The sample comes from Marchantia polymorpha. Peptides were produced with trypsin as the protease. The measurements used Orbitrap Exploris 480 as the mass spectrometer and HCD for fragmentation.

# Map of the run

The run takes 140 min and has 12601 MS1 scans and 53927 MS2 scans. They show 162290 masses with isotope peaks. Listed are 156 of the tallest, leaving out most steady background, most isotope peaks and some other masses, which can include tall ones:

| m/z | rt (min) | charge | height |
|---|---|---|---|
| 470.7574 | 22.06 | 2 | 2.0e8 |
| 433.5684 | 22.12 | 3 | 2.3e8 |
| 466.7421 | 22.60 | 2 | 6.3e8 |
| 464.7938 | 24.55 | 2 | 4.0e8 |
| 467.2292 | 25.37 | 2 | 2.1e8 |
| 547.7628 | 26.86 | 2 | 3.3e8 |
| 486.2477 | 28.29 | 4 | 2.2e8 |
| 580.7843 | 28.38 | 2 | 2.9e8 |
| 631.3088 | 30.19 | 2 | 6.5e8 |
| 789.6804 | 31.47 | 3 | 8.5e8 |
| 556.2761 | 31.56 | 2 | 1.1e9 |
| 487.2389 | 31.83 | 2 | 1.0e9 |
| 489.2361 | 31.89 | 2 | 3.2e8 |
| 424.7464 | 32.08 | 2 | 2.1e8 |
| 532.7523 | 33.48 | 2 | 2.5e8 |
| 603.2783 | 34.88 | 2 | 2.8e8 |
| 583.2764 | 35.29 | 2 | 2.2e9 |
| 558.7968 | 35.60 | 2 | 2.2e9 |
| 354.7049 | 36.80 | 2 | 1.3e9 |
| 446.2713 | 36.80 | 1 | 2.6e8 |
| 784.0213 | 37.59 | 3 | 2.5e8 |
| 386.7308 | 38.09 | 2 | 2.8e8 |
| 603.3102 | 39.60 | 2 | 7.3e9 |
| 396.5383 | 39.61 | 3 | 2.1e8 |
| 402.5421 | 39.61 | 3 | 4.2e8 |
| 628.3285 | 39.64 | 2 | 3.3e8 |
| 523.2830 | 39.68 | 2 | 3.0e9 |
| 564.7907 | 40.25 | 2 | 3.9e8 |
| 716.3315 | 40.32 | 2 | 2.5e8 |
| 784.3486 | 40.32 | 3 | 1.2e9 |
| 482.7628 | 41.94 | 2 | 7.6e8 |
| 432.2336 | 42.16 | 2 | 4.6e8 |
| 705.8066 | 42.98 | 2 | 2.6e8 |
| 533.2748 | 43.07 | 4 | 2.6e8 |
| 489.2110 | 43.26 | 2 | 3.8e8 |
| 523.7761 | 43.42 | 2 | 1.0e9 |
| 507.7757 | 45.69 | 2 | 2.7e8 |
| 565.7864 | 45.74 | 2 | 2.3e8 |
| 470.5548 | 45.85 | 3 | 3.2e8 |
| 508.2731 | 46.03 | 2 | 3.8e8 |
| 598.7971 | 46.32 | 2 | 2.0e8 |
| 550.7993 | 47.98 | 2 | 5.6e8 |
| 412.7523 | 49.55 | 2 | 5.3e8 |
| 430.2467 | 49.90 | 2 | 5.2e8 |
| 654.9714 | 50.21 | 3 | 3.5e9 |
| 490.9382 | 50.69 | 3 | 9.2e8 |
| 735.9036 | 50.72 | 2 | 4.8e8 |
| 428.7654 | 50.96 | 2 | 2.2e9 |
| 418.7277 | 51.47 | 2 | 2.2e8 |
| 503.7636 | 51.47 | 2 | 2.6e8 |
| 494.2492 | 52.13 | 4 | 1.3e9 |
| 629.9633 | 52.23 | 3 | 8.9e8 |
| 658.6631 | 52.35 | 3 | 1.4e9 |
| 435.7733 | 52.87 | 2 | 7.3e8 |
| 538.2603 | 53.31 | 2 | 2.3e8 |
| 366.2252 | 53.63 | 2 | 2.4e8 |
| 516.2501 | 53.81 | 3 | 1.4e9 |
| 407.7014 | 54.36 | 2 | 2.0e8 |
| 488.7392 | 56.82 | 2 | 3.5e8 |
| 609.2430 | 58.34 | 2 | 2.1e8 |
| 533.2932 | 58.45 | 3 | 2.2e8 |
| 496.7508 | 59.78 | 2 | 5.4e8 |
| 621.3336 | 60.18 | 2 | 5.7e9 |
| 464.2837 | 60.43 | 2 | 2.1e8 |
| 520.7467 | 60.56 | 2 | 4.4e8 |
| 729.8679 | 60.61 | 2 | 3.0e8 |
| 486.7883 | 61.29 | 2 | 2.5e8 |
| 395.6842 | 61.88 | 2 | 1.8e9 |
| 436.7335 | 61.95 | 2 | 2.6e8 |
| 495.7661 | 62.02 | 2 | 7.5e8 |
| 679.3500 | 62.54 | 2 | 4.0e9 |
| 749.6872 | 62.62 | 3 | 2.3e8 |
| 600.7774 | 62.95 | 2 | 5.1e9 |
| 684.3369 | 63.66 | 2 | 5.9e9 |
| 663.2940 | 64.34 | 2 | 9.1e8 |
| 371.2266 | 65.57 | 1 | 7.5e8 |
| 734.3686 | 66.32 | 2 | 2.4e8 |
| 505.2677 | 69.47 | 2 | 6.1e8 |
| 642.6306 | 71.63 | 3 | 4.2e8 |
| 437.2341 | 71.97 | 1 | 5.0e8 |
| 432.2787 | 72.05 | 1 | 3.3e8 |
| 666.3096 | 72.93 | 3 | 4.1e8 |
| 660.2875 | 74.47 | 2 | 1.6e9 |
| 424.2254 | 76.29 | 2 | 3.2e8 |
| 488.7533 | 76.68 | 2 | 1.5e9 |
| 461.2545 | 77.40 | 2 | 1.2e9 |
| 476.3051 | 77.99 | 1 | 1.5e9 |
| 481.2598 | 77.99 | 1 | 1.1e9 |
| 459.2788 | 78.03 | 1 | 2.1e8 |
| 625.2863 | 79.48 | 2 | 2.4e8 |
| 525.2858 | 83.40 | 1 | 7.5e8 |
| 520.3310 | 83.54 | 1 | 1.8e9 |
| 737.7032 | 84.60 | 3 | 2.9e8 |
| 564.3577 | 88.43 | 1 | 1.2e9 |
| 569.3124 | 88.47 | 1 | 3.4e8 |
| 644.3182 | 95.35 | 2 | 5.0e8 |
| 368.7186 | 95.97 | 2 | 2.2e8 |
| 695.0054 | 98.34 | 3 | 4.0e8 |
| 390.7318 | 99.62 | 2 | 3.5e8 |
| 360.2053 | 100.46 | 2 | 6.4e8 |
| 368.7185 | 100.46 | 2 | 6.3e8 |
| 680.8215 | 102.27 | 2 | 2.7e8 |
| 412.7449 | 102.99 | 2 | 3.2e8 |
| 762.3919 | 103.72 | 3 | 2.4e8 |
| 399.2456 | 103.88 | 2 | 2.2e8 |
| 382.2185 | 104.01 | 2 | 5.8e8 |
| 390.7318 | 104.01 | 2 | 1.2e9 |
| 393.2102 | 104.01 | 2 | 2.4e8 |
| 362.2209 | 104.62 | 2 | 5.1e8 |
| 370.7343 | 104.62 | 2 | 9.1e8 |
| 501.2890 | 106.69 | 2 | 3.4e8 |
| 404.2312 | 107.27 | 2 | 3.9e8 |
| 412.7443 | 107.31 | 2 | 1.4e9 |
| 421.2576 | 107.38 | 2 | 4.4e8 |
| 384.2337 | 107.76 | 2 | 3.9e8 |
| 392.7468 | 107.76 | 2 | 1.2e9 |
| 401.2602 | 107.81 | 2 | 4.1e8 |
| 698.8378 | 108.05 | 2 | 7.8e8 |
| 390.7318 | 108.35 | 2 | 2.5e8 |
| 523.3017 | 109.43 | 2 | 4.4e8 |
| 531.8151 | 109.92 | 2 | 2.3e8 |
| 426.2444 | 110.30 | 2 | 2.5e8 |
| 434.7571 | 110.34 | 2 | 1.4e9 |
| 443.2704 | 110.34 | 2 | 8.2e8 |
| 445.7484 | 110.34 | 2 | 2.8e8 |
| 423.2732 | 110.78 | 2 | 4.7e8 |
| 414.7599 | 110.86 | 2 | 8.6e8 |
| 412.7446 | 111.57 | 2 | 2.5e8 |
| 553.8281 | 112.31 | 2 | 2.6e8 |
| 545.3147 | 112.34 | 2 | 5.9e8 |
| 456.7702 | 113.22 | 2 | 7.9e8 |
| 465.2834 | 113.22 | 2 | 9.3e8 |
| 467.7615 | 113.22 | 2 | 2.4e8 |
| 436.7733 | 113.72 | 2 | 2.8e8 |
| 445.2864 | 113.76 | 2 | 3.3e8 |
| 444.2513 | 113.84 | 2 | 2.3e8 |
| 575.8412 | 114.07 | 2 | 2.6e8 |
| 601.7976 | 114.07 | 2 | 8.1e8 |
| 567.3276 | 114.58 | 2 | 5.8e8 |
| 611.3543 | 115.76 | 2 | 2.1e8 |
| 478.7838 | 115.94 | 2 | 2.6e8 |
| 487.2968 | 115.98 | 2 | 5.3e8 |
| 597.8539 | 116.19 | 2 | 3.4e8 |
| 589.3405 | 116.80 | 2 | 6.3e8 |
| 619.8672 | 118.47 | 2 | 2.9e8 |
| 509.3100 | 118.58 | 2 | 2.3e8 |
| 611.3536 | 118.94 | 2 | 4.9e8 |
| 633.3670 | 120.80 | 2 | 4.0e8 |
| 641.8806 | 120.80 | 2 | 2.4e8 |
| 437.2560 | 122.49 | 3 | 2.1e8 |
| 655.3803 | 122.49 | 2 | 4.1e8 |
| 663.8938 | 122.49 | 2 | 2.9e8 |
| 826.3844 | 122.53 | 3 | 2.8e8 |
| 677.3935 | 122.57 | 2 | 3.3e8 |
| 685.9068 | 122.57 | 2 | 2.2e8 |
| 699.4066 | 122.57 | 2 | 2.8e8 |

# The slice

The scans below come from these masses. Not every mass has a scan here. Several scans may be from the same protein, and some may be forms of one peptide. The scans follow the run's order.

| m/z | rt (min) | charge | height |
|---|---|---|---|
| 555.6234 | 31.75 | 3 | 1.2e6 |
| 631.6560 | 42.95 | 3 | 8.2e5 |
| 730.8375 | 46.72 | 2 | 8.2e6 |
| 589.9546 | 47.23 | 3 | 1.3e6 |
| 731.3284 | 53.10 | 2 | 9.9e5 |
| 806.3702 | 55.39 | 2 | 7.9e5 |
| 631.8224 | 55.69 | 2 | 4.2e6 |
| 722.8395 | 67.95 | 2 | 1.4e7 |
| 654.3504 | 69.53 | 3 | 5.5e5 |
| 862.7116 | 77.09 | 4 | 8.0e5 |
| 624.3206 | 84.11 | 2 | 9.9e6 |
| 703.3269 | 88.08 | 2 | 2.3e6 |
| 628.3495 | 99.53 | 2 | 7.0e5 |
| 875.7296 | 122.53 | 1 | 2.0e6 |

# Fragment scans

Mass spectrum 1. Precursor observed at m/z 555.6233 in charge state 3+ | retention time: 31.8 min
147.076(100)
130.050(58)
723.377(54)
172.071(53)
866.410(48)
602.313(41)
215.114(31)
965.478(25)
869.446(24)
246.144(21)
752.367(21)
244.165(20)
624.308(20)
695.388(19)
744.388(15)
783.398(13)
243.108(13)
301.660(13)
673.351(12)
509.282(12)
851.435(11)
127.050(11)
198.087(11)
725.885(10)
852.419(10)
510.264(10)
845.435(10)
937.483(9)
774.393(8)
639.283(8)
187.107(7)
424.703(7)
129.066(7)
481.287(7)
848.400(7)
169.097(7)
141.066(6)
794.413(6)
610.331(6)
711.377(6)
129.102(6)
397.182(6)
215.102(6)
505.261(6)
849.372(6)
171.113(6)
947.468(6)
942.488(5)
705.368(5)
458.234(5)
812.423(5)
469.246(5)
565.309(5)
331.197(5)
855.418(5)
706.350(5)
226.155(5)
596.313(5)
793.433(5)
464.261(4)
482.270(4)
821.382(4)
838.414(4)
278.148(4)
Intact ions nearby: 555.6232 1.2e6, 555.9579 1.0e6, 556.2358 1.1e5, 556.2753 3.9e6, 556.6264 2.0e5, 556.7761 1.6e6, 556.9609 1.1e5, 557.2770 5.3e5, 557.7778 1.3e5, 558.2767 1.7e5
Call: VDSRPPAPTAAPSSSPK
Assignment confidence: 99%
Identified fragments:
147.076(100) = ?
130.050(58) = ?
723.377(54) = b7
172.071(53) = ?
866.410(48) = ?
602.313(41) = y6
215.114(31) = ?
965.478(25) = ?
869.446(24) = ?
246.144(21) = ?
752.367(21) = ?
244.165(20) = y2
624.308(20) = ?
695.388(19) = a7
744.388(15) = y8
783.398(13) = y16 2+
243.108(13) = ?
301.660(13) = y6 2+
673.351(12) = y7
509.282(12) = ?
851.435(11) = ?
127.050(11) = ?
198.087(11) = ?
725.885(10) = y15 2+
852.419(10) = ?
510.264(10) = ?
845.435(10) = y9
937.483(9) = ?
774.393(8) = y16-H2O 2+
639.283(8) = ?
187.107(7) = a2
424.703(7) = ?
129.066(7) = ?
481.287(7) = ?
848.400(7) = ?
169.097(7) = ?
141.066(6) = ?
794.413(6) = ?
610.331(6) = ?
711.377(6) = ?
129.102(6) = y1-H2O
397.182(6) = ?
215.102(6) = b2
505.261(6) = y5
849.372(6) = ?
171.113(6) = ?
947.468(6) = ?
942.488(5) = y10
705.368(5) = b7-H2O
458.234(5) = b4
812.423(5) = ?
469.246(5) = ?
565.309(5) = ?
331.197(5) = y3
855.418(5) = ?
706.350(5) = b7-NH3
226.155(5) = y2-H2O
596.313(5) = ?
793.433(5) = ?
464.261(4) = ?
482.270(4) = ?
821.382(4) = ?
838.414(4) = ?
278.148(4) = b5 2+

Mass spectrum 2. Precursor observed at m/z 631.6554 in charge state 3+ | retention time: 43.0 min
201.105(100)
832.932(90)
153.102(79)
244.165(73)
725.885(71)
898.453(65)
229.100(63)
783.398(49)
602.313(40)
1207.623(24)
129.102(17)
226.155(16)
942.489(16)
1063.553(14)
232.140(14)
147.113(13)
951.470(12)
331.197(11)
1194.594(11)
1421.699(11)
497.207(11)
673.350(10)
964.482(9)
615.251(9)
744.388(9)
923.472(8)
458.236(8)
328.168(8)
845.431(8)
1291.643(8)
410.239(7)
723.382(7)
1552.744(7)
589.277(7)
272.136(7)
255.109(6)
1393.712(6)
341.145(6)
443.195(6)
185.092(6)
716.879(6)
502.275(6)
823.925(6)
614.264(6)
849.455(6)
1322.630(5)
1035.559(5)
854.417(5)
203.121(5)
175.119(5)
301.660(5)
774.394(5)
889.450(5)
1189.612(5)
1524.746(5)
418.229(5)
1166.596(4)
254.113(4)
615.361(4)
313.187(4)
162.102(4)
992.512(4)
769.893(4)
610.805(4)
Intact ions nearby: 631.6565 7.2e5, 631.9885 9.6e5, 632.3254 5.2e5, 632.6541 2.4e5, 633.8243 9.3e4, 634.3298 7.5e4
Relative to scan 1, this peptide measures about 228.10 Da heavier. Shared peaks include that scan's y6, y6 2+, y7, y8, y9, y10, y15 2+ and y16 2+. Shifted by that mass: that scan's b2 to 443.195 (b4 here), b7 to 951.470 (b9 here).
Call: PMVDSRPPAPTAAPSSSPK
Assignment confidence: 99%
Identified fragments:
201.105(100) = a2
832.932(90) = y17 2+
153.102(79) = ?
244.165(73) = y2
725.885(71) = y15 2+
898.453(65) = y18 2+
229.100(63) = b2
783.398(49) = y16 2+
602.313(40) = y6
1207.623(24) = y13
129.102(17) = y1-H2O
226.155(16) = y2-H2O
942.489(16) = y10
1063.553(14) = ?
232.140(14) = ?
147.113(13) = y1
951.470(12) = b9
331.197(11) = y3
1194.594(11) = ?
1421.699(11) = ?
497.207(11) = ?
673.350(10) = y7
964.482(9) = ?
615.251(9) = ?
744.388(9) = y8
923.472(8) = a9
458.236(8) = internal-VDSR
328.168(8) = b3
845.431(8) = y9
1291.643(8) = b13
410.239(7) = ?
723.382(7) = ?
1552.744(7) = ?
589.277(7) = ?
272.136(7) = ?
255.109(6) = ?
1393.712(6) = ?
341.145(6) = ?
443.195(6) = b4
185.092(6) = internal-PS
716.879(6) = y15-H2O 2+
502.275(6) = ?
823.925(6) = y17-H2O 2+
614.264(6) = ?
849.455(6) = ?
1322.630(5) = ?
1035.559(5) = ?
854.417(5) = ?
203.121(5) = ?
175.119(5) = ?
301.660(5) = y6 2+
774.394(5) = y16-H2O 2+
889.450(5) = y18-H2O 2+
1189.612(5) = y13-H2O
1524.746(5) = ?
418.229(5) = y4
1166.596(4) = ?
254.113(4) = ?
615.361(4) = ?
313.187(4) = y3-H2O
162.102(4) = ?
992.512(4) = ?
769.893(4) = ?
610.805(4) = b12 2+

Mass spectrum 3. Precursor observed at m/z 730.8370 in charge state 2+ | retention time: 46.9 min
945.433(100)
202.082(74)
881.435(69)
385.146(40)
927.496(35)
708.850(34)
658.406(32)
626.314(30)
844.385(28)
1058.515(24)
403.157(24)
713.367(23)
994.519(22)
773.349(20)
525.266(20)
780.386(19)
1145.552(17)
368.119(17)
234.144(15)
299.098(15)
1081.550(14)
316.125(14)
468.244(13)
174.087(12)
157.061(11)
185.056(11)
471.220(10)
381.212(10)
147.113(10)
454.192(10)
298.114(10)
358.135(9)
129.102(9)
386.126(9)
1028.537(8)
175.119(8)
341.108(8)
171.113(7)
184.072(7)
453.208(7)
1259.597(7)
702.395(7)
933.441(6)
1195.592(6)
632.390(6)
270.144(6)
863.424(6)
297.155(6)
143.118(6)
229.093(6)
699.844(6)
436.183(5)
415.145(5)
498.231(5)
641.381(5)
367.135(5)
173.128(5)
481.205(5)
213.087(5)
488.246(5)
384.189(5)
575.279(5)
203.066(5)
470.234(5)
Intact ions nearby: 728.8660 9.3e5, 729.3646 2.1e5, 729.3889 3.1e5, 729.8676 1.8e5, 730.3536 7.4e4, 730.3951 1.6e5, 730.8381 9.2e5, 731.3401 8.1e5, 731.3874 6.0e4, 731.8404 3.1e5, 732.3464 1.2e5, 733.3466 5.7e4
Call: SNNSITAM[Oxidation]TGSFSK
Assignment confidence: 99%
Identified fragments:
945.433(100) = y9
202.082(74) = b2
881.435(69) = y9-CH4SO
385.146(40) = b4-H2O
927.496(35) = ?
708.850(34) = ?
658.406(32) = ?
626.314(30) = y6
844.385(28) = y8
1058.515(24) = y10
403.157(24) = b4
713.367(23) = ?
994.519(22) = y10-CH4SO
773.349(20) = y7
525.266(20) = y5
780.386(19) = y8-CH4SO
1145.552(17) = y11
368.119(17) = ?
234.144(15) = y2
299.098(15) = b3-NH3
1081.550(14) = y11-CH4SO
316.125(14) = b3
468.244(13) = y4
174.087(12) = a2
157.061(11) = ?
185.056(11) = b2-NH3
471.220(10) = ?
381.212(10) = y3
147.113(10) = y1
454.192(10) = ?
298.114(10) = b3-H2O
358.135(9) = ?
129.102(9) = y1-H2O
386.126(9) = b4-NH3
1028.537(8) = ?
175.119(8) = ?
341.108(8) = ?
171.113(7) = ?
184.072(7) = b2-H2O
453.208(7) = ?
1259.597(7) = y12
702.395(7) = ?
933.441(6) = ?
1195.592(6) = y12-CH4SO
632.390(6) = ?
270.144(6) = ?
863.424(6) = ?
297.155(6) = ?
143.118(6) = ?
229.093(6) = internal-NN
699.844(6) = ?
436.183(5) = ?
415.145(5) = ?
498.231(5) = b5-H2O
641.381(5) = ?
367.135(5) = ?
173.128(5) = ?
481.205(5) = ?
213.087(5) = ?
488.246(5) = ?
384.189(5) = ?
575.279(5) = ?
203.066(5) = ?
470.234(5) = ?

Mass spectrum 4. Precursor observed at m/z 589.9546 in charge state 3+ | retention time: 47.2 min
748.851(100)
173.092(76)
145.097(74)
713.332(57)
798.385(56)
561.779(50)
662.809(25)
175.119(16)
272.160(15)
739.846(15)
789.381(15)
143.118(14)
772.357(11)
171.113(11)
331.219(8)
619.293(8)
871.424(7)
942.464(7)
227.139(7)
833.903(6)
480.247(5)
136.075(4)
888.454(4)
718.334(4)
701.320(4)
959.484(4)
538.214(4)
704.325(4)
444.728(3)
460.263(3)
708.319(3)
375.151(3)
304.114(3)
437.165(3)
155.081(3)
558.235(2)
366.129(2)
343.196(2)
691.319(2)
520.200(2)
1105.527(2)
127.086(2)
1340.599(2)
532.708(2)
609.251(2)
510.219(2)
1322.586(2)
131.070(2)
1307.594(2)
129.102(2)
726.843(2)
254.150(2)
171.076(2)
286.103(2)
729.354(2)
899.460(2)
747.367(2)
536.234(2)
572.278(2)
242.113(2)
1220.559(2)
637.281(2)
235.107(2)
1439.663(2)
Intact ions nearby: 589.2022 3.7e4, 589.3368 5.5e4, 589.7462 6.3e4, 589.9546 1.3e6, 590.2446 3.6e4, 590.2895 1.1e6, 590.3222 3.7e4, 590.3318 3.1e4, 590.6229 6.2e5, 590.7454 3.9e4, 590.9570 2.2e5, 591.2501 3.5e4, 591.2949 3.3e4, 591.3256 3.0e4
Call: TAVATSDYAVAEEERR
Assignment confidence: 99%
Identified fragments:
748.851(100) = y13 2+
173.092(76) = b2
145.097(74) = a2
713.332(57) = y12 2+
798.385(56) = y14 2+
561.779(50) = y9 2+
662.809(25) = y11 2+
175.119(16) = y1
272.160(15) = b3
739.846(15) = y13-H2O 2+
789.381(15) = y6
143.118(14) = internal-AV-CO
772.357(11) = y6-NH3
171.113(11) = internal-AV
331.219(8) = y2
619.293(8) = y10 2+
871.424(7) = y7-NH3
942.464(7) = y8-NH3
227.139(7) = ?
833.903(6) = y15 2+
480.247(5) = y8 2+
136.075(4) = Y immonium
888.454(4) = y7
718.334(4) = ?
701.320(4) = y5-NH3
959.484(4) = y8
538.214(4) = ?
704.325(4) = y12-H2O 2+
444.728(3) = y7 2+
460.263(3) = y3
708.319(3) = ?
375.151(3) = internal-ATSD
304.114(3) = internal-TSD
437.165(3) = internal-SDYA
155.081(3) = b2-H2O
558.235(2) = ?
366.129(2) = internal-SDY
343.196(2) = b4
691.319(2) = ?
520.200(2) = ?
1105.527(2) = y9-NH3
127.086(2) = ?
1340.599(2) = ?
532.708(2) = ?
609.251(2) = ?
510.219(2) = ?
1322.586(2) = ?
131.070(2) = ?
1307.594(2) = y11-NH3
129.102(2) = ?
726.843(2) = ?
254.150(2) = b3-H2O
171.076(2) = ?
286.103(2) = internal-TSD-H2O
729.354(2) = ?
899.460(2) = ?
747.367(2) = ?
536.234(2) = ?
572.278(2) = y4-NH3
242.113(2) = ?
1220.559(2) = y10-NH3
637.281(2) = ?
235.107(2) = internal-YA
1439.663(2) = ?

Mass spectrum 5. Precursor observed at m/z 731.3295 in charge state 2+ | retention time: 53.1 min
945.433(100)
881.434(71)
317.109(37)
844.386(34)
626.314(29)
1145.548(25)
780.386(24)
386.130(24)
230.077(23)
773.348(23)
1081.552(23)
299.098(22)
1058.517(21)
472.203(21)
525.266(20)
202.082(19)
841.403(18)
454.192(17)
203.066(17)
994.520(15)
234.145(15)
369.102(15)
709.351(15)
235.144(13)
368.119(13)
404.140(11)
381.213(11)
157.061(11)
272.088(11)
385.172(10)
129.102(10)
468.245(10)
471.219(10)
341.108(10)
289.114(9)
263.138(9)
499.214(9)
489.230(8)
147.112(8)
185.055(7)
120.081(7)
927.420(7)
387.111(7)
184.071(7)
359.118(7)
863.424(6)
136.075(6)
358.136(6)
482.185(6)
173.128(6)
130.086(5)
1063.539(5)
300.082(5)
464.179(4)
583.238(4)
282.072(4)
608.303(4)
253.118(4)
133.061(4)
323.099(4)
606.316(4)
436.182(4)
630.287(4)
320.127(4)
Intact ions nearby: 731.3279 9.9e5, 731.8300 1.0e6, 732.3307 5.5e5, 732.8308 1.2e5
Compared with scan 3, the neutral mass is about 0.99 Da heavier. The peaks in common include scan 3's y4, y5, y6, y7, y8, y9, y10 and y11. Shifted by that mass: scan 3's b3 to 317.109, b4 to 404.140.
Call: SNN[Deamidated]SITAM[Oxidation]TGSFSK
Assignment confidence: 60%
Other candidates: SN[Deamidated]NSITAM[Oxidation]TGSFSK (prob. 40%)
Identified fragments, assuming the first:
945.433(100) = y9
881.434(71) = y9-CH4SO
317.109(37) = b3
844.386(34) = y8
626.314(29) = y6
1145.548(25) = y11
780.386(24) = y8-CH4SO
386.130(24) = b4-H2O
230.077(23) = internal-NN[Deamidated]
773.348(23) = y7
1081.552(23) = y11-CH4SO
299.098(22) = b3-H2O
1058.517(21) = y10
472.203(21) = ?
525.266(20) = y5
202.082(19) = b2
841.403(18) = ?
454.192(17) = ?
203.066(17) = internal-N[Deamidated]S
994.520(15) = y10-CH4SO
234.145(15) = y2
369.102(15) = ?
709.351(15) = y7-CH4SO
235.144(13) = ?
368.119(13) = ?
404.140(11) = b4
381.213(11) = y3
157.061(11) = ?
272.088(11) = ?
385.172(10) = ?
129.102(10) = y1-H2O
468.245(10) = y4
471.219(10) = ?
341.108(10) = ?
289.114(9) = a3
263.138(9) = ?
499.214(9) = b5-H2O
489.230(8) = ?
147.112(8) = y1
185.055(7) = b2-NH3
120.081(7) = F immonium
927.420(7) = y9-H2O
387.111(7) = b4-NH3
184.071(7) = b2-H2O
359.118(7) = ?
863.424(6) = ?
136.075(6) = ?
358.136(6) = ?
482.185(6) = ?
173.128(6) = ?
130.086(5) = y1-NH3
1063.539(5) = ?
300.082(5) = b3-NH3
464.179(4) = ?
583.238(4) = ?
282.072(4) = ?
608.303(4) = y6-H2O
253.118(4) = ?
133.061(4) = ?
323.099(4) = ?
606.316(4) = ?
436.182(4) = ?
630.287(4) = ?
320.127(4) = internal-TAM[Oxidation]

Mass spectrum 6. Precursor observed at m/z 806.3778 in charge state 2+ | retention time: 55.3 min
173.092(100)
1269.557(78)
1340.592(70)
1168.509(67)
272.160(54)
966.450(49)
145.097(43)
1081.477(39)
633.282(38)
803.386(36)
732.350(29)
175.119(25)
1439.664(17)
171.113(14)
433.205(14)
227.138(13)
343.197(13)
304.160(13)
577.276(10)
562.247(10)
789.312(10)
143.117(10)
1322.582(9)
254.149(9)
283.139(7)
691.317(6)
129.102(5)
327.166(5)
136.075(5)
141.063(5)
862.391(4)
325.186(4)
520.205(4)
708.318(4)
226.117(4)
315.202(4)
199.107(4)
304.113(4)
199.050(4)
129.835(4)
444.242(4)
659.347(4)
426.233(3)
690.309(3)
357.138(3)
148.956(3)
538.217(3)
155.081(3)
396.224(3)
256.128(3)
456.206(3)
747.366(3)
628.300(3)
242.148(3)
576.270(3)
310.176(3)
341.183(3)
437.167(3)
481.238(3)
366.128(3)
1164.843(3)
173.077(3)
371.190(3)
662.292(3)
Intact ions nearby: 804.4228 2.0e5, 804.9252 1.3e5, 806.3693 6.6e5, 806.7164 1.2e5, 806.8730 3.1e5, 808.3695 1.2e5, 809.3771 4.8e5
Compared with scan 4, this peptide measures about 156.10 Da lighter. Shared peaks include that scan's b2, b3, b4 and y1. Shifted by that mass: that scan's y3 to 304.160 (y2 here), y6 to 633.282 (y5 here), y7 to 732.350 (y6 here), y8 to 803.386 (y7 here).
Call: TAVATSDYAVAEEER
Assignment confidence: 99%
Identified fragments:
173.092(100) = b2
1269.557(78) = y11
1340.592(70) = y12
1168.509(67) = y10
272.160(54) = b3
966.450(49) = y8
145.097(43) = a2
1081.477(39) = y9
633.282(38) = y5
803.386(36) = y7
732.350(29) = y6
175.119(25) = y1
1439.664(17) = y13
171.113(14) = internal-AV
433.205(14) = y3
227.138(13) = ?
343.197(13) = b4
304.160(13) = y2
577.276(10) = ?
562.247(10) = y4
789.312(10) = ?
143.117(10) = internal-AV-CO
1322.582(9) = y12-H2O
254.149(9) = b3-H2O
283.139(7) = ?
691.317(6) = ?
129.102(5) = ?
327.166(5) = ?
136.075(5) = Y immonium
141.063(5) = ?
862.391(4) = b9-H2O
325.186(4) = b4-H2O
520.205(4) = ?
708.318(4) = ?
226.117(4) = ?
315.202(4) = a4
199.107(4) = ?
304.113(4) = internal-TSD
199.050(4) = ?
129.835(4) = ?
444.242(4) = b5
659.347(4) = ?
426.233(3) = b5-H2O
690.309(3) = ?
357.138(3) = ?
148.956(3) = ?
538.217(3) = ?
155.081(3) = b2-H2O
396.224(3) = ?
256.128(3) = ?
456.206(3) = ?
747.366(3) = ?
628.300(3) = ?
242.148(3) = internal-AVA
576.270(3) = ?
310.176(3) = ?
341.183(3) = ?
437.167(3) = internal-SDYA
481.238(3) = ?
366.128(3) = internal-SDY
1164.843(3) = ?
173.077(3) = ?
371.190(3) = internal-AVAE
662.292(3) = y12-NH3 2+

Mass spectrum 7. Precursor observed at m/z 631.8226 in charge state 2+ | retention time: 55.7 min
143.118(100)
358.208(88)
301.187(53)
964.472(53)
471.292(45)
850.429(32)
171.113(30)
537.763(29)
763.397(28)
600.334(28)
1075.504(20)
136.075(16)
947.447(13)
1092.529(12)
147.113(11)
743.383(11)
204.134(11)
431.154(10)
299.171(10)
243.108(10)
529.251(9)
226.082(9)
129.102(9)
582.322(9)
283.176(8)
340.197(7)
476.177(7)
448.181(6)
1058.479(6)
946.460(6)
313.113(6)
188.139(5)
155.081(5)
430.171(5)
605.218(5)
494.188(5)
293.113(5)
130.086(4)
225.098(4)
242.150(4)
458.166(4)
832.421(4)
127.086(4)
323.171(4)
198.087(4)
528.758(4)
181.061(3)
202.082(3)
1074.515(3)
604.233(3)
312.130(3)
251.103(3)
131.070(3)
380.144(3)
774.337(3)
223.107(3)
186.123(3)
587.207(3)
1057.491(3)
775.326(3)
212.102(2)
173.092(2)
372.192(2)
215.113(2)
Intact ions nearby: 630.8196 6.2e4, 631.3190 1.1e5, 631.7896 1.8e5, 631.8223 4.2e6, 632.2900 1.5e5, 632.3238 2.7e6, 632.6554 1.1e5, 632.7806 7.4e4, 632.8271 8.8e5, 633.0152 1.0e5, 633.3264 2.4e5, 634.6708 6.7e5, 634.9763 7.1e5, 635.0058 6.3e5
Call: GLQNSYELGPGK
Assignment confidence: 99%
Identified fragments:
143.118(100) = a2
358.208(88) = y4
301.187(53) = y3
964.472(53) = y9
471.292(45) = y5
850.429(32) = y8
171.113(30) = b2
537.763(29) = y10-H2O 2+
763.397(28) = y7
600.334(28) = y6
1075.504(20) = y10-NH3
136.075(16) = Y immonium
947.447(13) = y9-NH3
1092.529(12) = y10
147.113(11) = y1
743.383(11) = ?
204.134(11) = y2
431.154(10) = ?
299.171(10) = b3
243.108(10) = internal-QN
529.251(9) = ?
226.082(9) = ?
129.102(9) = y1-H2O
582.322(9) = y6-H2O
283.176(8) = y3-H2O
340.197(7) = y4-H2O
476.177(7) = ?
448.181(6) = ?
1058.479(6) = ?
946.460(6) = y9-H2O
313.113(6) = ?
188.139(5) = ?
155.081(5) = internal-GP
430.171(5) = ?
605.218(5) = ?
494.188(5) = internal-NSYE
293.113(5) = internal-YE
130.086(4) = y1-NH3
225.098(4) = ?
242.150(4) = internal-LQ
458.166(4) = ?
832.421(4) = y8-H2O
127.086(4) = internal-GP-CO
323.171(4) = ?
198.087(4) = ?
528.758(4) = ?
181.061(3) = ?
202.082(3) = internal-NS
1074.515(3) = y10-H2O
604.233(3) = ?
312.130(3) = ?
251.103(3) = internal-SY
131.070(3) = ?
380.144(3) = internal-SYE
774.337(3) = b7-H2O
223.107(3) = internal-SY-CO
186.123(3) = y2-H2O
587.207(3) = ?
1057.491(3) = ?
775.326(3) = b7-NH3
212.102(2) = internal-GPG
173.092(2) = ?
372.192(2) = ?
215.113(2) = internal-QN-CO

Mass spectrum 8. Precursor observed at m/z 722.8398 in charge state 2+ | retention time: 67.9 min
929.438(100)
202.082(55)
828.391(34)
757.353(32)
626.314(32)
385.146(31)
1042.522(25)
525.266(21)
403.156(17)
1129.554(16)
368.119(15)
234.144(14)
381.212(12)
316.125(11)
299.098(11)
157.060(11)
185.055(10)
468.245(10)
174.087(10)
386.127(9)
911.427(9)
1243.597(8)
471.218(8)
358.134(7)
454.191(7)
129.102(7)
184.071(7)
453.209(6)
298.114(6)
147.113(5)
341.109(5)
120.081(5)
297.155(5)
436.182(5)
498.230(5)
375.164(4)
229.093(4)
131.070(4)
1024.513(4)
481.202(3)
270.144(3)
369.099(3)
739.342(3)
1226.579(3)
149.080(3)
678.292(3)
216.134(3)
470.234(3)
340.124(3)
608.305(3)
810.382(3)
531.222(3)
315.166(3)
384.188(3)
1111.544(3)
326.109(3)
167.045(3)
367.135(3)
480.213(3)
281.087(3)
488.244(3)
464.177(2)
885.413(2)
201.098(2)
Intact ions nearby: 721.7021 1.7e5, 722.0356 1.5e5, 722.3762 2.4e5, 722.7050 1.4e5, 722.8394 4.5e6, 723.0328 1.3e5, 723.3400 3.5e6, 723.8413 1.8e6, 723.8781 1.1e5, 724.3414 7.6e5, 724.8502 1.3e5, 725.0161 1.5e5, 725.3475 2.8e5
Relative to scan 3, the neutral mass is about 15.99 Da lighter. Shared peaks include that scan's b3, b4, y1, y2, y3, y4, y5 and y6. Shifted by that mass: scan 3's y7 to 757.353, y8 to 828.391, y9 to 929.438, y10 to 1042.522, y11 to 1129.554.
Call: SNNSITAMTGSFSK
Assignment confidence: 99%
Identified fragments:
929.438(100) = y9
202.082(55) = b2
828.391(34) = y8
757.353(32) = y7
626.314(32) = y6
385.146(31) = b4-H2O
1042.522(25) = y10
525.266(21) = y5
403.156(17) = b4
1129.554(16) = y11
368.119(15) = ?
234.144(14) = y2
381.212(12) = y3
316.125(11) = b3
299.098(11) = b3-NH3
157.060(11) = ?
185.055(10) = b2-NH3
468.245(10) = y4
174.087(10) = a2
386.127(9) = b4-NH3
911.427(9) = y9-H2O
1243.597(8) = y12
471.218(8) = ?
358.134(7) = ?
454.191(7) = ?
129.102(7) = y1-H2O
184.071(7) = b2-H2O
453.209(6) = ?
298.114(6) = b3-H2O
147.113(5) = y1
341.109(5) = ?
120.081(5) = F immonium
297.155(5) = internal-NSI-H2O
436.182(5) = ?
498.230(5) = b5-H2O
375.164(4) = a4
229.093(4) = internal-NN
131.070(4) = ?
1024.513(4) = y10-H2O
481.202(3) = ?
270.144(3) = ?
369.099(3) = ?
739.342(3) = y7-H2O
1226.579(3) = y12-NH3
149.080(3) = ?
678.292(3) = ?
216.134(3) = y2-H2O
470.234(3) = ?
340.124(3) = ?
608.305(3) = y6-H2O
810.382(3) = y8-H2O
531.222(3) = ?
315.166(3) = internal-NSI
384.188(3) = ?
1111.544(3) = y11-H2O
326.109(3) = ?
167.045(3) = ?
367.135(3) = ?
480.213(3) = ?
281.087(3) = ?
488.244(3) = ?
464.177(2) = ?
885.413(2) = ?
201.098(2) = internal-NN-CO

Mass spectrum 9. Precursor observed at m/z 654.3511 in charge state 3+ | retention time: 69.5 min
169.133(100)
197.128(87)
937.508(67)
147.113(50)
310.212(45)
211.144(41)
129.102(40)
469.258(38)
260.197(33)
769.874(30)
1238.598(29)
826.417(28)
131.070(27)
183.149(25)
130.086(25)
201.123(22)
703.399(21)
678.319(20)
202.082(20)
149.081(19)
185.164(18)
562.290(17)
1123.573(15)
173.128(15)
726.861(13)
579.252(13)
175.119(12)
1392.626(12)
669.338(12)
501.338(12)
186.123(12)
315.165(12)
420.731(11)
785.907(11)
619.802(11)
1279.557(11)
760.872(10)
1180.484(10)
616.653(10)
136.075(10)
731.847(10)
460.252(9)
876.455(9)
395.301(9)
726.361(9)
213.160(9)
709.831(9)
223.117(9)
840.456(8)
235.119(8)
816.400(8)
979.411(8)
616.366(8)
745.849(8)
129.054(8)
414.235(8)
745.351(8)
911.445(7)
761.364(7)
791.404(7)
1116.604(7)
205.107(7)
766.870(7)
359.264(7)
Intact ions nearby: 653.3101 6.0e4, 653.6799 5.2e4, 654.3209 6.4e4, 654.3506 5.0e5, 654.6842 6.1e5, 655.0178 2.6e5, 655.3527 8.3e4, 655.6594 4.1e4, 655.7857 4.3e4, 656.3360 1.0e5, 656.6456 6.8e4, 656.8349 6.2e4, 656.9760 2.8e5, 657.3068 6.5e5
Call: IPVISNVDGEPHSDAAVIK
Assignment confidence: 99%
Identified fragments:
169.133(100) = internal-PV-CO
197.128(87) = internal-PV
937.508(67) = y9
147.113(50) = y1
310.212(45) = b3
211.144(41) = b2
129.102(40) = y1-H2O
469.258(38) = y9 2+
260.197(33) = y2
769.874(30) = y15 2+
1238.598(29) = y12
826.417(28) = y16 2+
131.070(27) = ?
183.149(25) = a2
130.086(25) = y1-NH3
201.123(22) = internal-IS
703.399(21) = y7
678.319(20) = ?
202.082(20) = internal-SN
149.081(19) = ?
185.164(18) = internal-VI-CO
562.290(17) = y11 2+
1123.573(15) = y11
173.128(15) = internal-IS-CO
726.861(13) = y14 2+ 13C
579.252(13) = internal-PHSDAA
175.119(12) = ?
1392.626(12) = ?
669.338(12) = y13 2+
501.338(12) = y5
186.123(12) = ?
315.165(12) = internal-ISN
420.731(11) = y8 2+
785.907(11) = ?
619.802(11) = y12 2+
1279.557(11) = ?
760.872(10) = y15-H2O 2+
1180.484(10) = ?
616.653(10) = y18 3+
136.075(10) = ?
731.847(10) = ?
460.252(9) = y9-H2O 2+
876.455(9) = ?
395.301(9) = ?
726.361(9) = y14 2+
213.160(9) = internal-VI
709.831(9) = ?
223.117(9) = ?
840.456(8) = y8
235.119(8) = internal-PH
816.400(8) = ?
979.411(8) = ?
616.366(8) = y6
745.849(8) = ?
129.054(8) = ?
414.235(8) = internal-VISN
745.351(8) = ?
911.445(7) = ?
761.364(7) = y15-NH3 2+
791.404(7) = ?
1116.604(7) = ?
205.107(7) = ?
766.870(7) = ?
359.264(7) = y3

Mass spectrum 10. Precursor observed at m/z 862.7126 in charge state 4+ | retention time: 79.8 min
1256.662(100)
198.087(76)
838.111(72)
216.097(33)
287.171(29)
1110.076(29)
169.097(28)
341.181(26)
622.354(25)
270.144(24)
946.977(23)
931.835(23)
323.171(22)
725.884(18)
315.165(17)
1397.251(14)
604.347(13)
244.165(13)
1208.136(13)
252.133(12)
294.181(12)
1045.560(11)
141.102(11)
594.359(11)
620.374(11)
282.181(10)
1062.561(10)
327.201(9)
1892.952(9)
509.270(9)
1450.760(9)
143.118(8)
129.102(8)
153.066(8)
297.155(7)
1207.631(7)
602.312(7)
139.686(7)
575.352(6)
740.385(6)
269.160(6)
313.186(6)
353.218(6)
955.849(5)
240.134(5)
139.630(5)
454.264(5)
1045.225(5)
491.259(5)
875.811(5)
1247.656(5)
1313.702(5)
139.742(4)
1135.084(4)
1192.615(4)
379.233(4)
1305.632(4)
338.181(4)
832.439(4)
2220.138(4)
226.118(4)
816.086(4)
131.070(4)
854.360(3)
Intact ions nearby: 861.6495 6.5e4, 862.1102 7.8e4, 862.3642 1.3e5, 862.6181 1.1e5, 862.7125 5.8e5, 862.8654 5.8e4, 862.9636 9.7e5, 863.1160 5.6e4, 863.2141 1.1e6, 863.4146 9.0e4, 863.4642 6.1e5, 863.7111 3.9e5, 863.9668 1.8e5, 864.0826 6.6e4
Relative to scan 2, this peptide measures about 1554.88 Da heavier. The peaks in common include that scan's y2, y6, y13 and y15 2+.
Call: GSAVPATAPALPPVPTKPMVDSRPPAPTAAPSSSPK
Assignment confidence: 90%
Identified fragments:
1256.662(100) = y25 2+
198.087(76) = b3-H2O
838.111(72) = y25 3+
216.097(33) = b3
287.171(29) = a4
1110.076(29) = y22 2+
169.097(28) = internal-PA
341.181(26) = internal-PATA
622.354(25) = ?
270.144(24) = internal-PAT
946.977(23) = y19 2+
931.835(23) = y28 3+
323.171(22) = ?
725.884(18) = y15 2+
315.165(17) = b4
1397.251(14) = y28 2+
604.347(13) = ?
244.165(13) = y2
1208.136(13) = y24 2+
252.133(12) = internal-PAT-H2O
294.181(12) = internal-PPV
1045.560(11) = y32 3+ 13C
141.102(11) = internal-PA-CO
594.359(11) = ?
620.374(11) = internal-PPVPTK
282.181(10) = internal-PAL
1062.561(10) = ?
327.201(9) = internal-PTK
1892.952(9) = y19
509.270(9) = internal-PATAPA
1450.760(9) = y15
143.118(8) = ?
129.102(8) = y1-H2O
153.066(8) = ?
297.155(7) = b4-H2O
1207.631(7) = y13
602.312(7) = y6
139.686(7) = ?
575.352(6) = internal-PALPPV
740.385(6) = y22 3+
269.160(6) = ?
313.186(6) = y3-H2O
353.218(6) = internal-APAL
955.849(5) = ?
240.134(5) = internal-APA
139.630(5) = ?
454.264(5) = ?
1045.225(5) = y32 3+
491.259(5) = ?
875.811(5) = y26 3+
1247.656(5) = y25-H2O 2+
1313.702(5) = ?
139.742(4) = ?
1135.084(4) = ?
1192.615(4) = ?
379.233(4) = internal-PALP
1305.632(4) = ?
338.181(4) = ?
832.439(4) = ?
2220.138(4) = ?
226.118(4) = ?
816.086(4) = ?
131.070(4) = ?
854.360(3) = ?

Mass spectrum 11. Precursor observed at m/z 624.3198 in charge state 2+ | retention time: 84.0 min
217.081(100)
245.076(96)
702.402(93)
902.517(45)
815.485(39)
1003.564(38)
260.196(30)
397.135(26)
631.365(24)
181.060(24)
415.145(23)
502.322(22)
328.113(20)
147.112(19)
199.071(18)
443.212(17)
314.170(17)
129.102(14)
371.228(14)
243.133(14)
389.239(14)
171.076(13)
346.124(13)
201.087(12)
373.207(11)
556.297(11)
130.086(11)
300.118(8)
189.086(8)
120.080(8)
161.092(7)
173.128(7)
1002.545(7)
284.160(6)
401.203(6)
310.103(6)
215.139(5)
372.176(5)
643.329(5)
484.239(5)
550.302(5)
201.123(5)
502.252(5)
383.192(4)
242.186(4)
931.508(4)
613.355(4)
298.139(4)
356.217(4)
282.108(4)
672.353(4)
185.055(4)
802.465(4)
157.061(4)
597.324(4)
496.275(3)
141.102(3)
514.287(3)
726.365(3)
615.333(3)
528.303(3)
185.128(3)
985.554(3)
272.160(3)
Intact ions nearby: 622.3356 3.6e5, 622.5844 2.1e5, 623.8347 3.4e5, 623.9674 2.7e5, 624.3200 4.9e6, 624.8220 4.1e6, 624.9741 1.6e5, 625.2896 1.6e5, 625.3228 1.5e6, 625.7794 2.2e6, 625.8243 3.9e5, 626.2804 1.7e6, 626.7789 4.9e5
Call: DETSIAELELK
Assignment confidence: 99%
Identified fragments:
217.081(100) = a2
245.076(96) = b2
702.402(93) = y6
902.517(45) = y8
815.485(39) = y7
1003.564(38) = y9
260.196(30) = y2
397.135(26) = ?
631.365(24) = y5
181.060(24) = ?
415.145(23) = b4-H2O
502.322(22) = y4
328.113(20) = b3-H2O
147.112(19) = y1
199.071(18) = ?
443.212(17) = internal-AELE
314.170(17) = internal-IAE
129.102(14) = y1-H2O
371.228(14) = y3-H2O
243.133(14) = internal-EL
389.239(14) = y3
171.076(13) = internal-TS-H2O
346.124(13) = b3
201.087(12) = internal-AE
373.207(11) = internal-TSIA
556.297(11) = ?
130.086(11) = y1-NH3
300.118(8) = ?
189.086(8) = internal-TS
120.080(8) = ?
161.092(7) = internal-TS-CO
173.128(7) = internal-SI-CO
1002.545(7) = ?
284.160(6) = ?
401.203(6) = internal-SIAE
310.103(6) = ?
215.139(5) = internal-EL-CO
372.176(5) = internal-ELE
643.329(5) = ?
484.239(5) = ?
550.302(5) = ?
201.123(5) = internal-SI
502.252(5) = ?
383.192(4) = ?
242.186(4) = y2-H2O
931.508(4) = ?
613.355(4) = y5-H2O
298.139(4) = ?
356.217(4) = internal-LEL
282.108(4) = ?
672.353(4) = ?
185.055(4) = ?
802.465(4) = ?
157.061(4) = ?
597.324(4) = ?
496.275(3) = ?
141.102(3) = ?
514.287(3) = ?
726.365(3) = ?
615.333(3) = ?
528.303(3) = ?
185.128(3) = internal-IA
985.554(3) = y9-H2O
272.160(3) = internal-SIA

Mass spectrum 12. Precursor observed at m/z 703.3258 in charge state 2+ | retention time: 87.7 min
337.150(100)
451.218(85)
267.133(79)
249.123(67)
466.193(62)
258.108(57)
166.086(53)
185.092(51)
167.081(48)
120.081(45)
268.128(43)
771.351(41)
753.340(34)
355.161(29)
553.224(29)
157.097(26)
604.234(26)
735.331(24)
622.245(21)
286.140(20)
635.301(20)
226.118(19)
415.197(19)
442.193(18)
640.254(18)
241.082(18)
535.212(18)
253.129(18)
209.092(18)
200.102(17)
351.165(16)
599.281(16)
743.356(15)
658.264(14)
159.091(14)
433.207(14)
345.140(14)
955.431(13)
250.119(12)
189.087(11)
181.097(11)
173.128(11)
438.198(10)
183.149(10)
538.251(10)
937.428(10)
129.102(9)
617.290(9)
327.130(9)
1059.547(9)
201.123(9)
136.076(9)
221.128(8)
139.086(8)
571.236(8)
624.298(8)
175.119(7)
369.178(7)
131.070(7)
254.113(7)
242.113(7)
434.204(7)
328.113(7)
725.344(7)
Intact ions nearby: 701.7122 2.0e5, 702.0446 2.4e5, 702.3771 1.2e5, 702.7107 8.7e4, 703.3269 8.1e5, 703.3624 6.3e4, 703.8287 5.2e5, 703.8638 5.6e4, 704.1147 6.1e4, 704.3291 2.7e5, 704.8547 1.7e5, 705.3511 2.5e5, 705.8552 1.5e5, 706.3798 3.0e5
Call: EPQESSLPSPSTF
Assignment confidence: 99%
Identified fragments:
337.150(100) = b3-H2O
451.218(85) = y4
267.133(79) = y2
249.123(67) = y2-H2O
466.193(62) = b4-H2O
258.108(57) = internal-QE
166.086(53) = y1
185.092(51) = internal-PS
167.081(48) = internal-PS-H2O
120.081(45) = F immonium
268.128(43) = internal-PST-H2O
771.351(41) = b7
753.340(34) = b7-H2O
355.161(29) = b3
553.224(29) = b5-H2O
157.097(26) = internal-PS-CO
604.234(26) = ?
735.331(24) = ?
622.245(21) = ?
286.140(20) = internal-PST
635.301(20) = y6
226.118(19) = internal-PQ
415.197(19) = ?
442.193(18) = internal-PQES
640.254(18) = b6-H2O
241.082(18) = ?
535.212(18) = ?
253.129(18) = ?
209.092(18) = b2-H2O
200.102(17) = ?
351.165(16) = ?
599.281(16) = ?
743.356(15) = a7
658.264(14) = b6
159.091(14) = ?
433.207(14) = y4-H2O
345.140(14) = internal-QES
955.431(13) = b9
250.119(12) = ?
189.087(11) = internal-ST
181.097(11) = ?
173.128(11) = internal-SL-CO
438.198(10) = ?
183.149(10) = ?
538.251(10) = y5
937.428(10) = b9-H2O
129.102(9) = ?
617.290(9) = y6-H2O
327.130(9) = internal-QES-H2O
1059.547(9) = ?
201.123(9) = internal-SL
136.076(9) = ?
221.128(8) = ?
139.086(8) = ?
571.236(8) = b5
624.298(8) = ?
175.119(7) = ?
369.178(7) = internal-PSPS
131.070(7) = ?
254.113(7) = ?
242.113(7) = ?
434.204(7) = ?
328.113(7) = ?
725.344(7) = ?

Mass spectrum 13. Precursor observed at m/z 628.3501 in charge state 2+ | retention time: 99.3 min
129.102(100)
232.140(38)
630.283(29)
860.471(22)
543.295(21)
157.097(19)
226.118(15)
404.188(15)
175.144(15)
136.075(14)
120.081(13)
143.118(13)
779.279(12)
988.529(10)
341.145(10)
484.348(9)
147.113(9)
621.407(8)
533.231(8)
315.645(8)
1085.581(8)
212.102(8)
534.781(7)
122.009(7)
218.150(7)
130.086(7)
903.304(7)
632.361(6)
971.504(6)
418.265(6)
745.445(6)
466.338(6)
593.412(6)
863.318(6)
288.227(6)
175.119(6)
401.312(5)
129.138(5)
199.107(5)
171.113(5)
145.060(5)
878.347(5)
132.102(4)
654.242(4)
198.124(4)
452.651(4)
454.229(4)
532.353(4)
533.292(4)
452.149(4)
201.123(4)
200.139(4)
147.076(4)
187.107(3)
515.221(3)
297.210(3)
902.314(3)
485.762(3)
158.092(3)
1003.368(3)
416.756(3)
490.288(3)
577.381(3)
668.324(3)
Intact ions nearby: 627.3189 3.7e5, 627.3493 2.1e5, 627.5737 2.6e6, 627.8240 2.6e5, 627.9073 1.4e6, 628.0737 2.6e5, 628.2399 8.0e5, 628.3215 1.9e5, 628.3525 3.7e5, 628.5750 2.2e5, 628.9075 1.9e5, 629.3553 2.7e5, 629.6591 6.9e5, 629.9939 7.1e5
Call: GLPQDIVDSLAK
Assignment confidence: 99%
Identified fragments:
129.102(100) = y1-H2O
232.140(38) = ?
630.283(29) = ?
860.471(22) = y8
543.295(21) = y10 2+
157.097(19) = ?
226.118(15) = ?
404.188(15) = ?
175.144(15) = ?
136.075(14) = ?
120.081(13) = ?
143.118(13) = a2
779.279(12) = ?
988.529(10) = y9
341.145(10) = internal-PQD
484.348(9) = ?
147.113(9) = y1
621.407(8) = ?
533.231(8) = ?
315.645(8) = ?
1085.581(8) = y10
212.102(8) = ?
534.781(7) = y10-NH3 2+
122.009(7) = ?
218.150(7) = y2
130.086(7) = y1-NH3
903.304(7) = ?
632.361(6) = y6
971.504(6) = y9-NH3
418.265(6) = y4
745.445(6) = y7
466.338(6) = ?
593.412(6) = ?
863.318(6) = ?
288.227(6) = ?
175.119(6) = ?
401.312(5) = ?
129.138(5) = ?
199.107(5) = ?
171.113(5) = b2
145.060(5) = ?
878.347(5) = ?
132.102(4) = ?
654.242(4) = ?
198.124(4) = ?
452.651(4) = ?
454.229(4) = internal-LPQD
532.353(4) = ?
533.292(4) = y5
452.149(4) = ?
201.123(4) = y2-NH3
200.139(4) = y2-H2O
147.076(4) = ?
187.107(3) = ?
515.221(3) = ?
297.210(3) = ?
902.314(3) = ?
485.762(3) = y9-H2O 2+
158.092(3) = ?
1003.368(3) = ?
416.756(3) = ?
490.288(3) = ?
577.381(3) = ?
668.324(3) = internal-PQDIVD

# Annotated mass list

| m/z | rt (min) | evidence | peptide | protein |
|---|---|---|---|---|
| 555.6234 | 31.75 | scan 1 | VDSRPPAPTAAPSSSPK | Lipoyl-binding domain-containing protein (A0A176VWN7) |
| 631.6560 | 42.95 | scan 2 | PMVDSRPPAPTAAPSSSPK | Lipoyl-binding domain-containing protein (A0A176VWN7) |
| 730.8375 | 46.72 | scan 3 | SNNSITAM[Oxidation]TGSFSK | Lipoyl-binding domain-containing protein (A0A176VWN7) |
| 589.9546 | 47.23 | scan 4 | TAVATSDYAVAEEERR | RNA helicase (A0A176VUK2) |
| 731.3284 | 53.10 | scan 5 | SNN[Deamidated]SITAM[Oxidation]TGSFSK (site uncertain) | Lipoyl-binding domain-containing protein (A0A176VWN7) |
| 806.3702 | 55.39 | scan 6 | TAVATSDYAVAEEER | RNA helicase (A0A176VUK2) |
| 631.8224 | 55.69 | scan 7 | GLQNSYELGPGK | Malonyl-CoA:ACP transacylase (MAT) domain-containing protein (A0AAF6BZC8) |
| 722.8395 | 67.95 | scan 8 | SNNSITAMTGSFSK | Lipoyl-binding domain-containing protein (A0A176VWN7) |
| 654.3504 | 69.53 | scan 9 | IPVISNVDGEPHSDAAVIK | Malonyl-CoA:ACP transacylase (MAT) domain-containing protein (A0AAF6BZC8) |
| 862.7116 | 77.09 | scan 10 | GSAVPATAPALPPVPTKPMVDSRPPAPTAAPSSSPK | Lipoyl-binding domain-containing protein (A0A176VWN7) |
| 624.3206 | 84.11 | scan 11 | DETSIAELELK | Lipoyl-binding domain-containing protein (A0A176VWN7) |
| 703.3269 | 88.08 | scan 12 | EPQESSLPSPSTF | Lipoyl-binding domain-containing protein (A0A176VWN7) |
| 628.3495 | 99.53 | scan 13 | GLPQDIVDSLAK | RNA helicase (A0A176VUK2) |
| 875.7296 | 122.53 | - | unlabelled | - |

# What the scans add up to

- Scans 1, 2, 3, 5, 8, 10, 11 and 12: 6 peptides of Lipoyl-binding domain-containing protein (AXG93_2210s1080, A0A176VWN7). These scans cover residues 83-95, 106-116 and 133-182 of its 292 residues.
- Scans 4, 6 and 13: 3 peptides of RNA helicase (AXG93_1615s1420, A0A176VUK2). These scans cover residues 176-191 and 248-259 of its 966 residues.
- Scans 7 and 9: 2 peptides of Malonyl-CoA:ACP transacylase (MAT) domain-containing protein (Mp_7g13930, A0AAF6BZC8). These scans cover residues 315-333 and 357-368 of its 388 residues.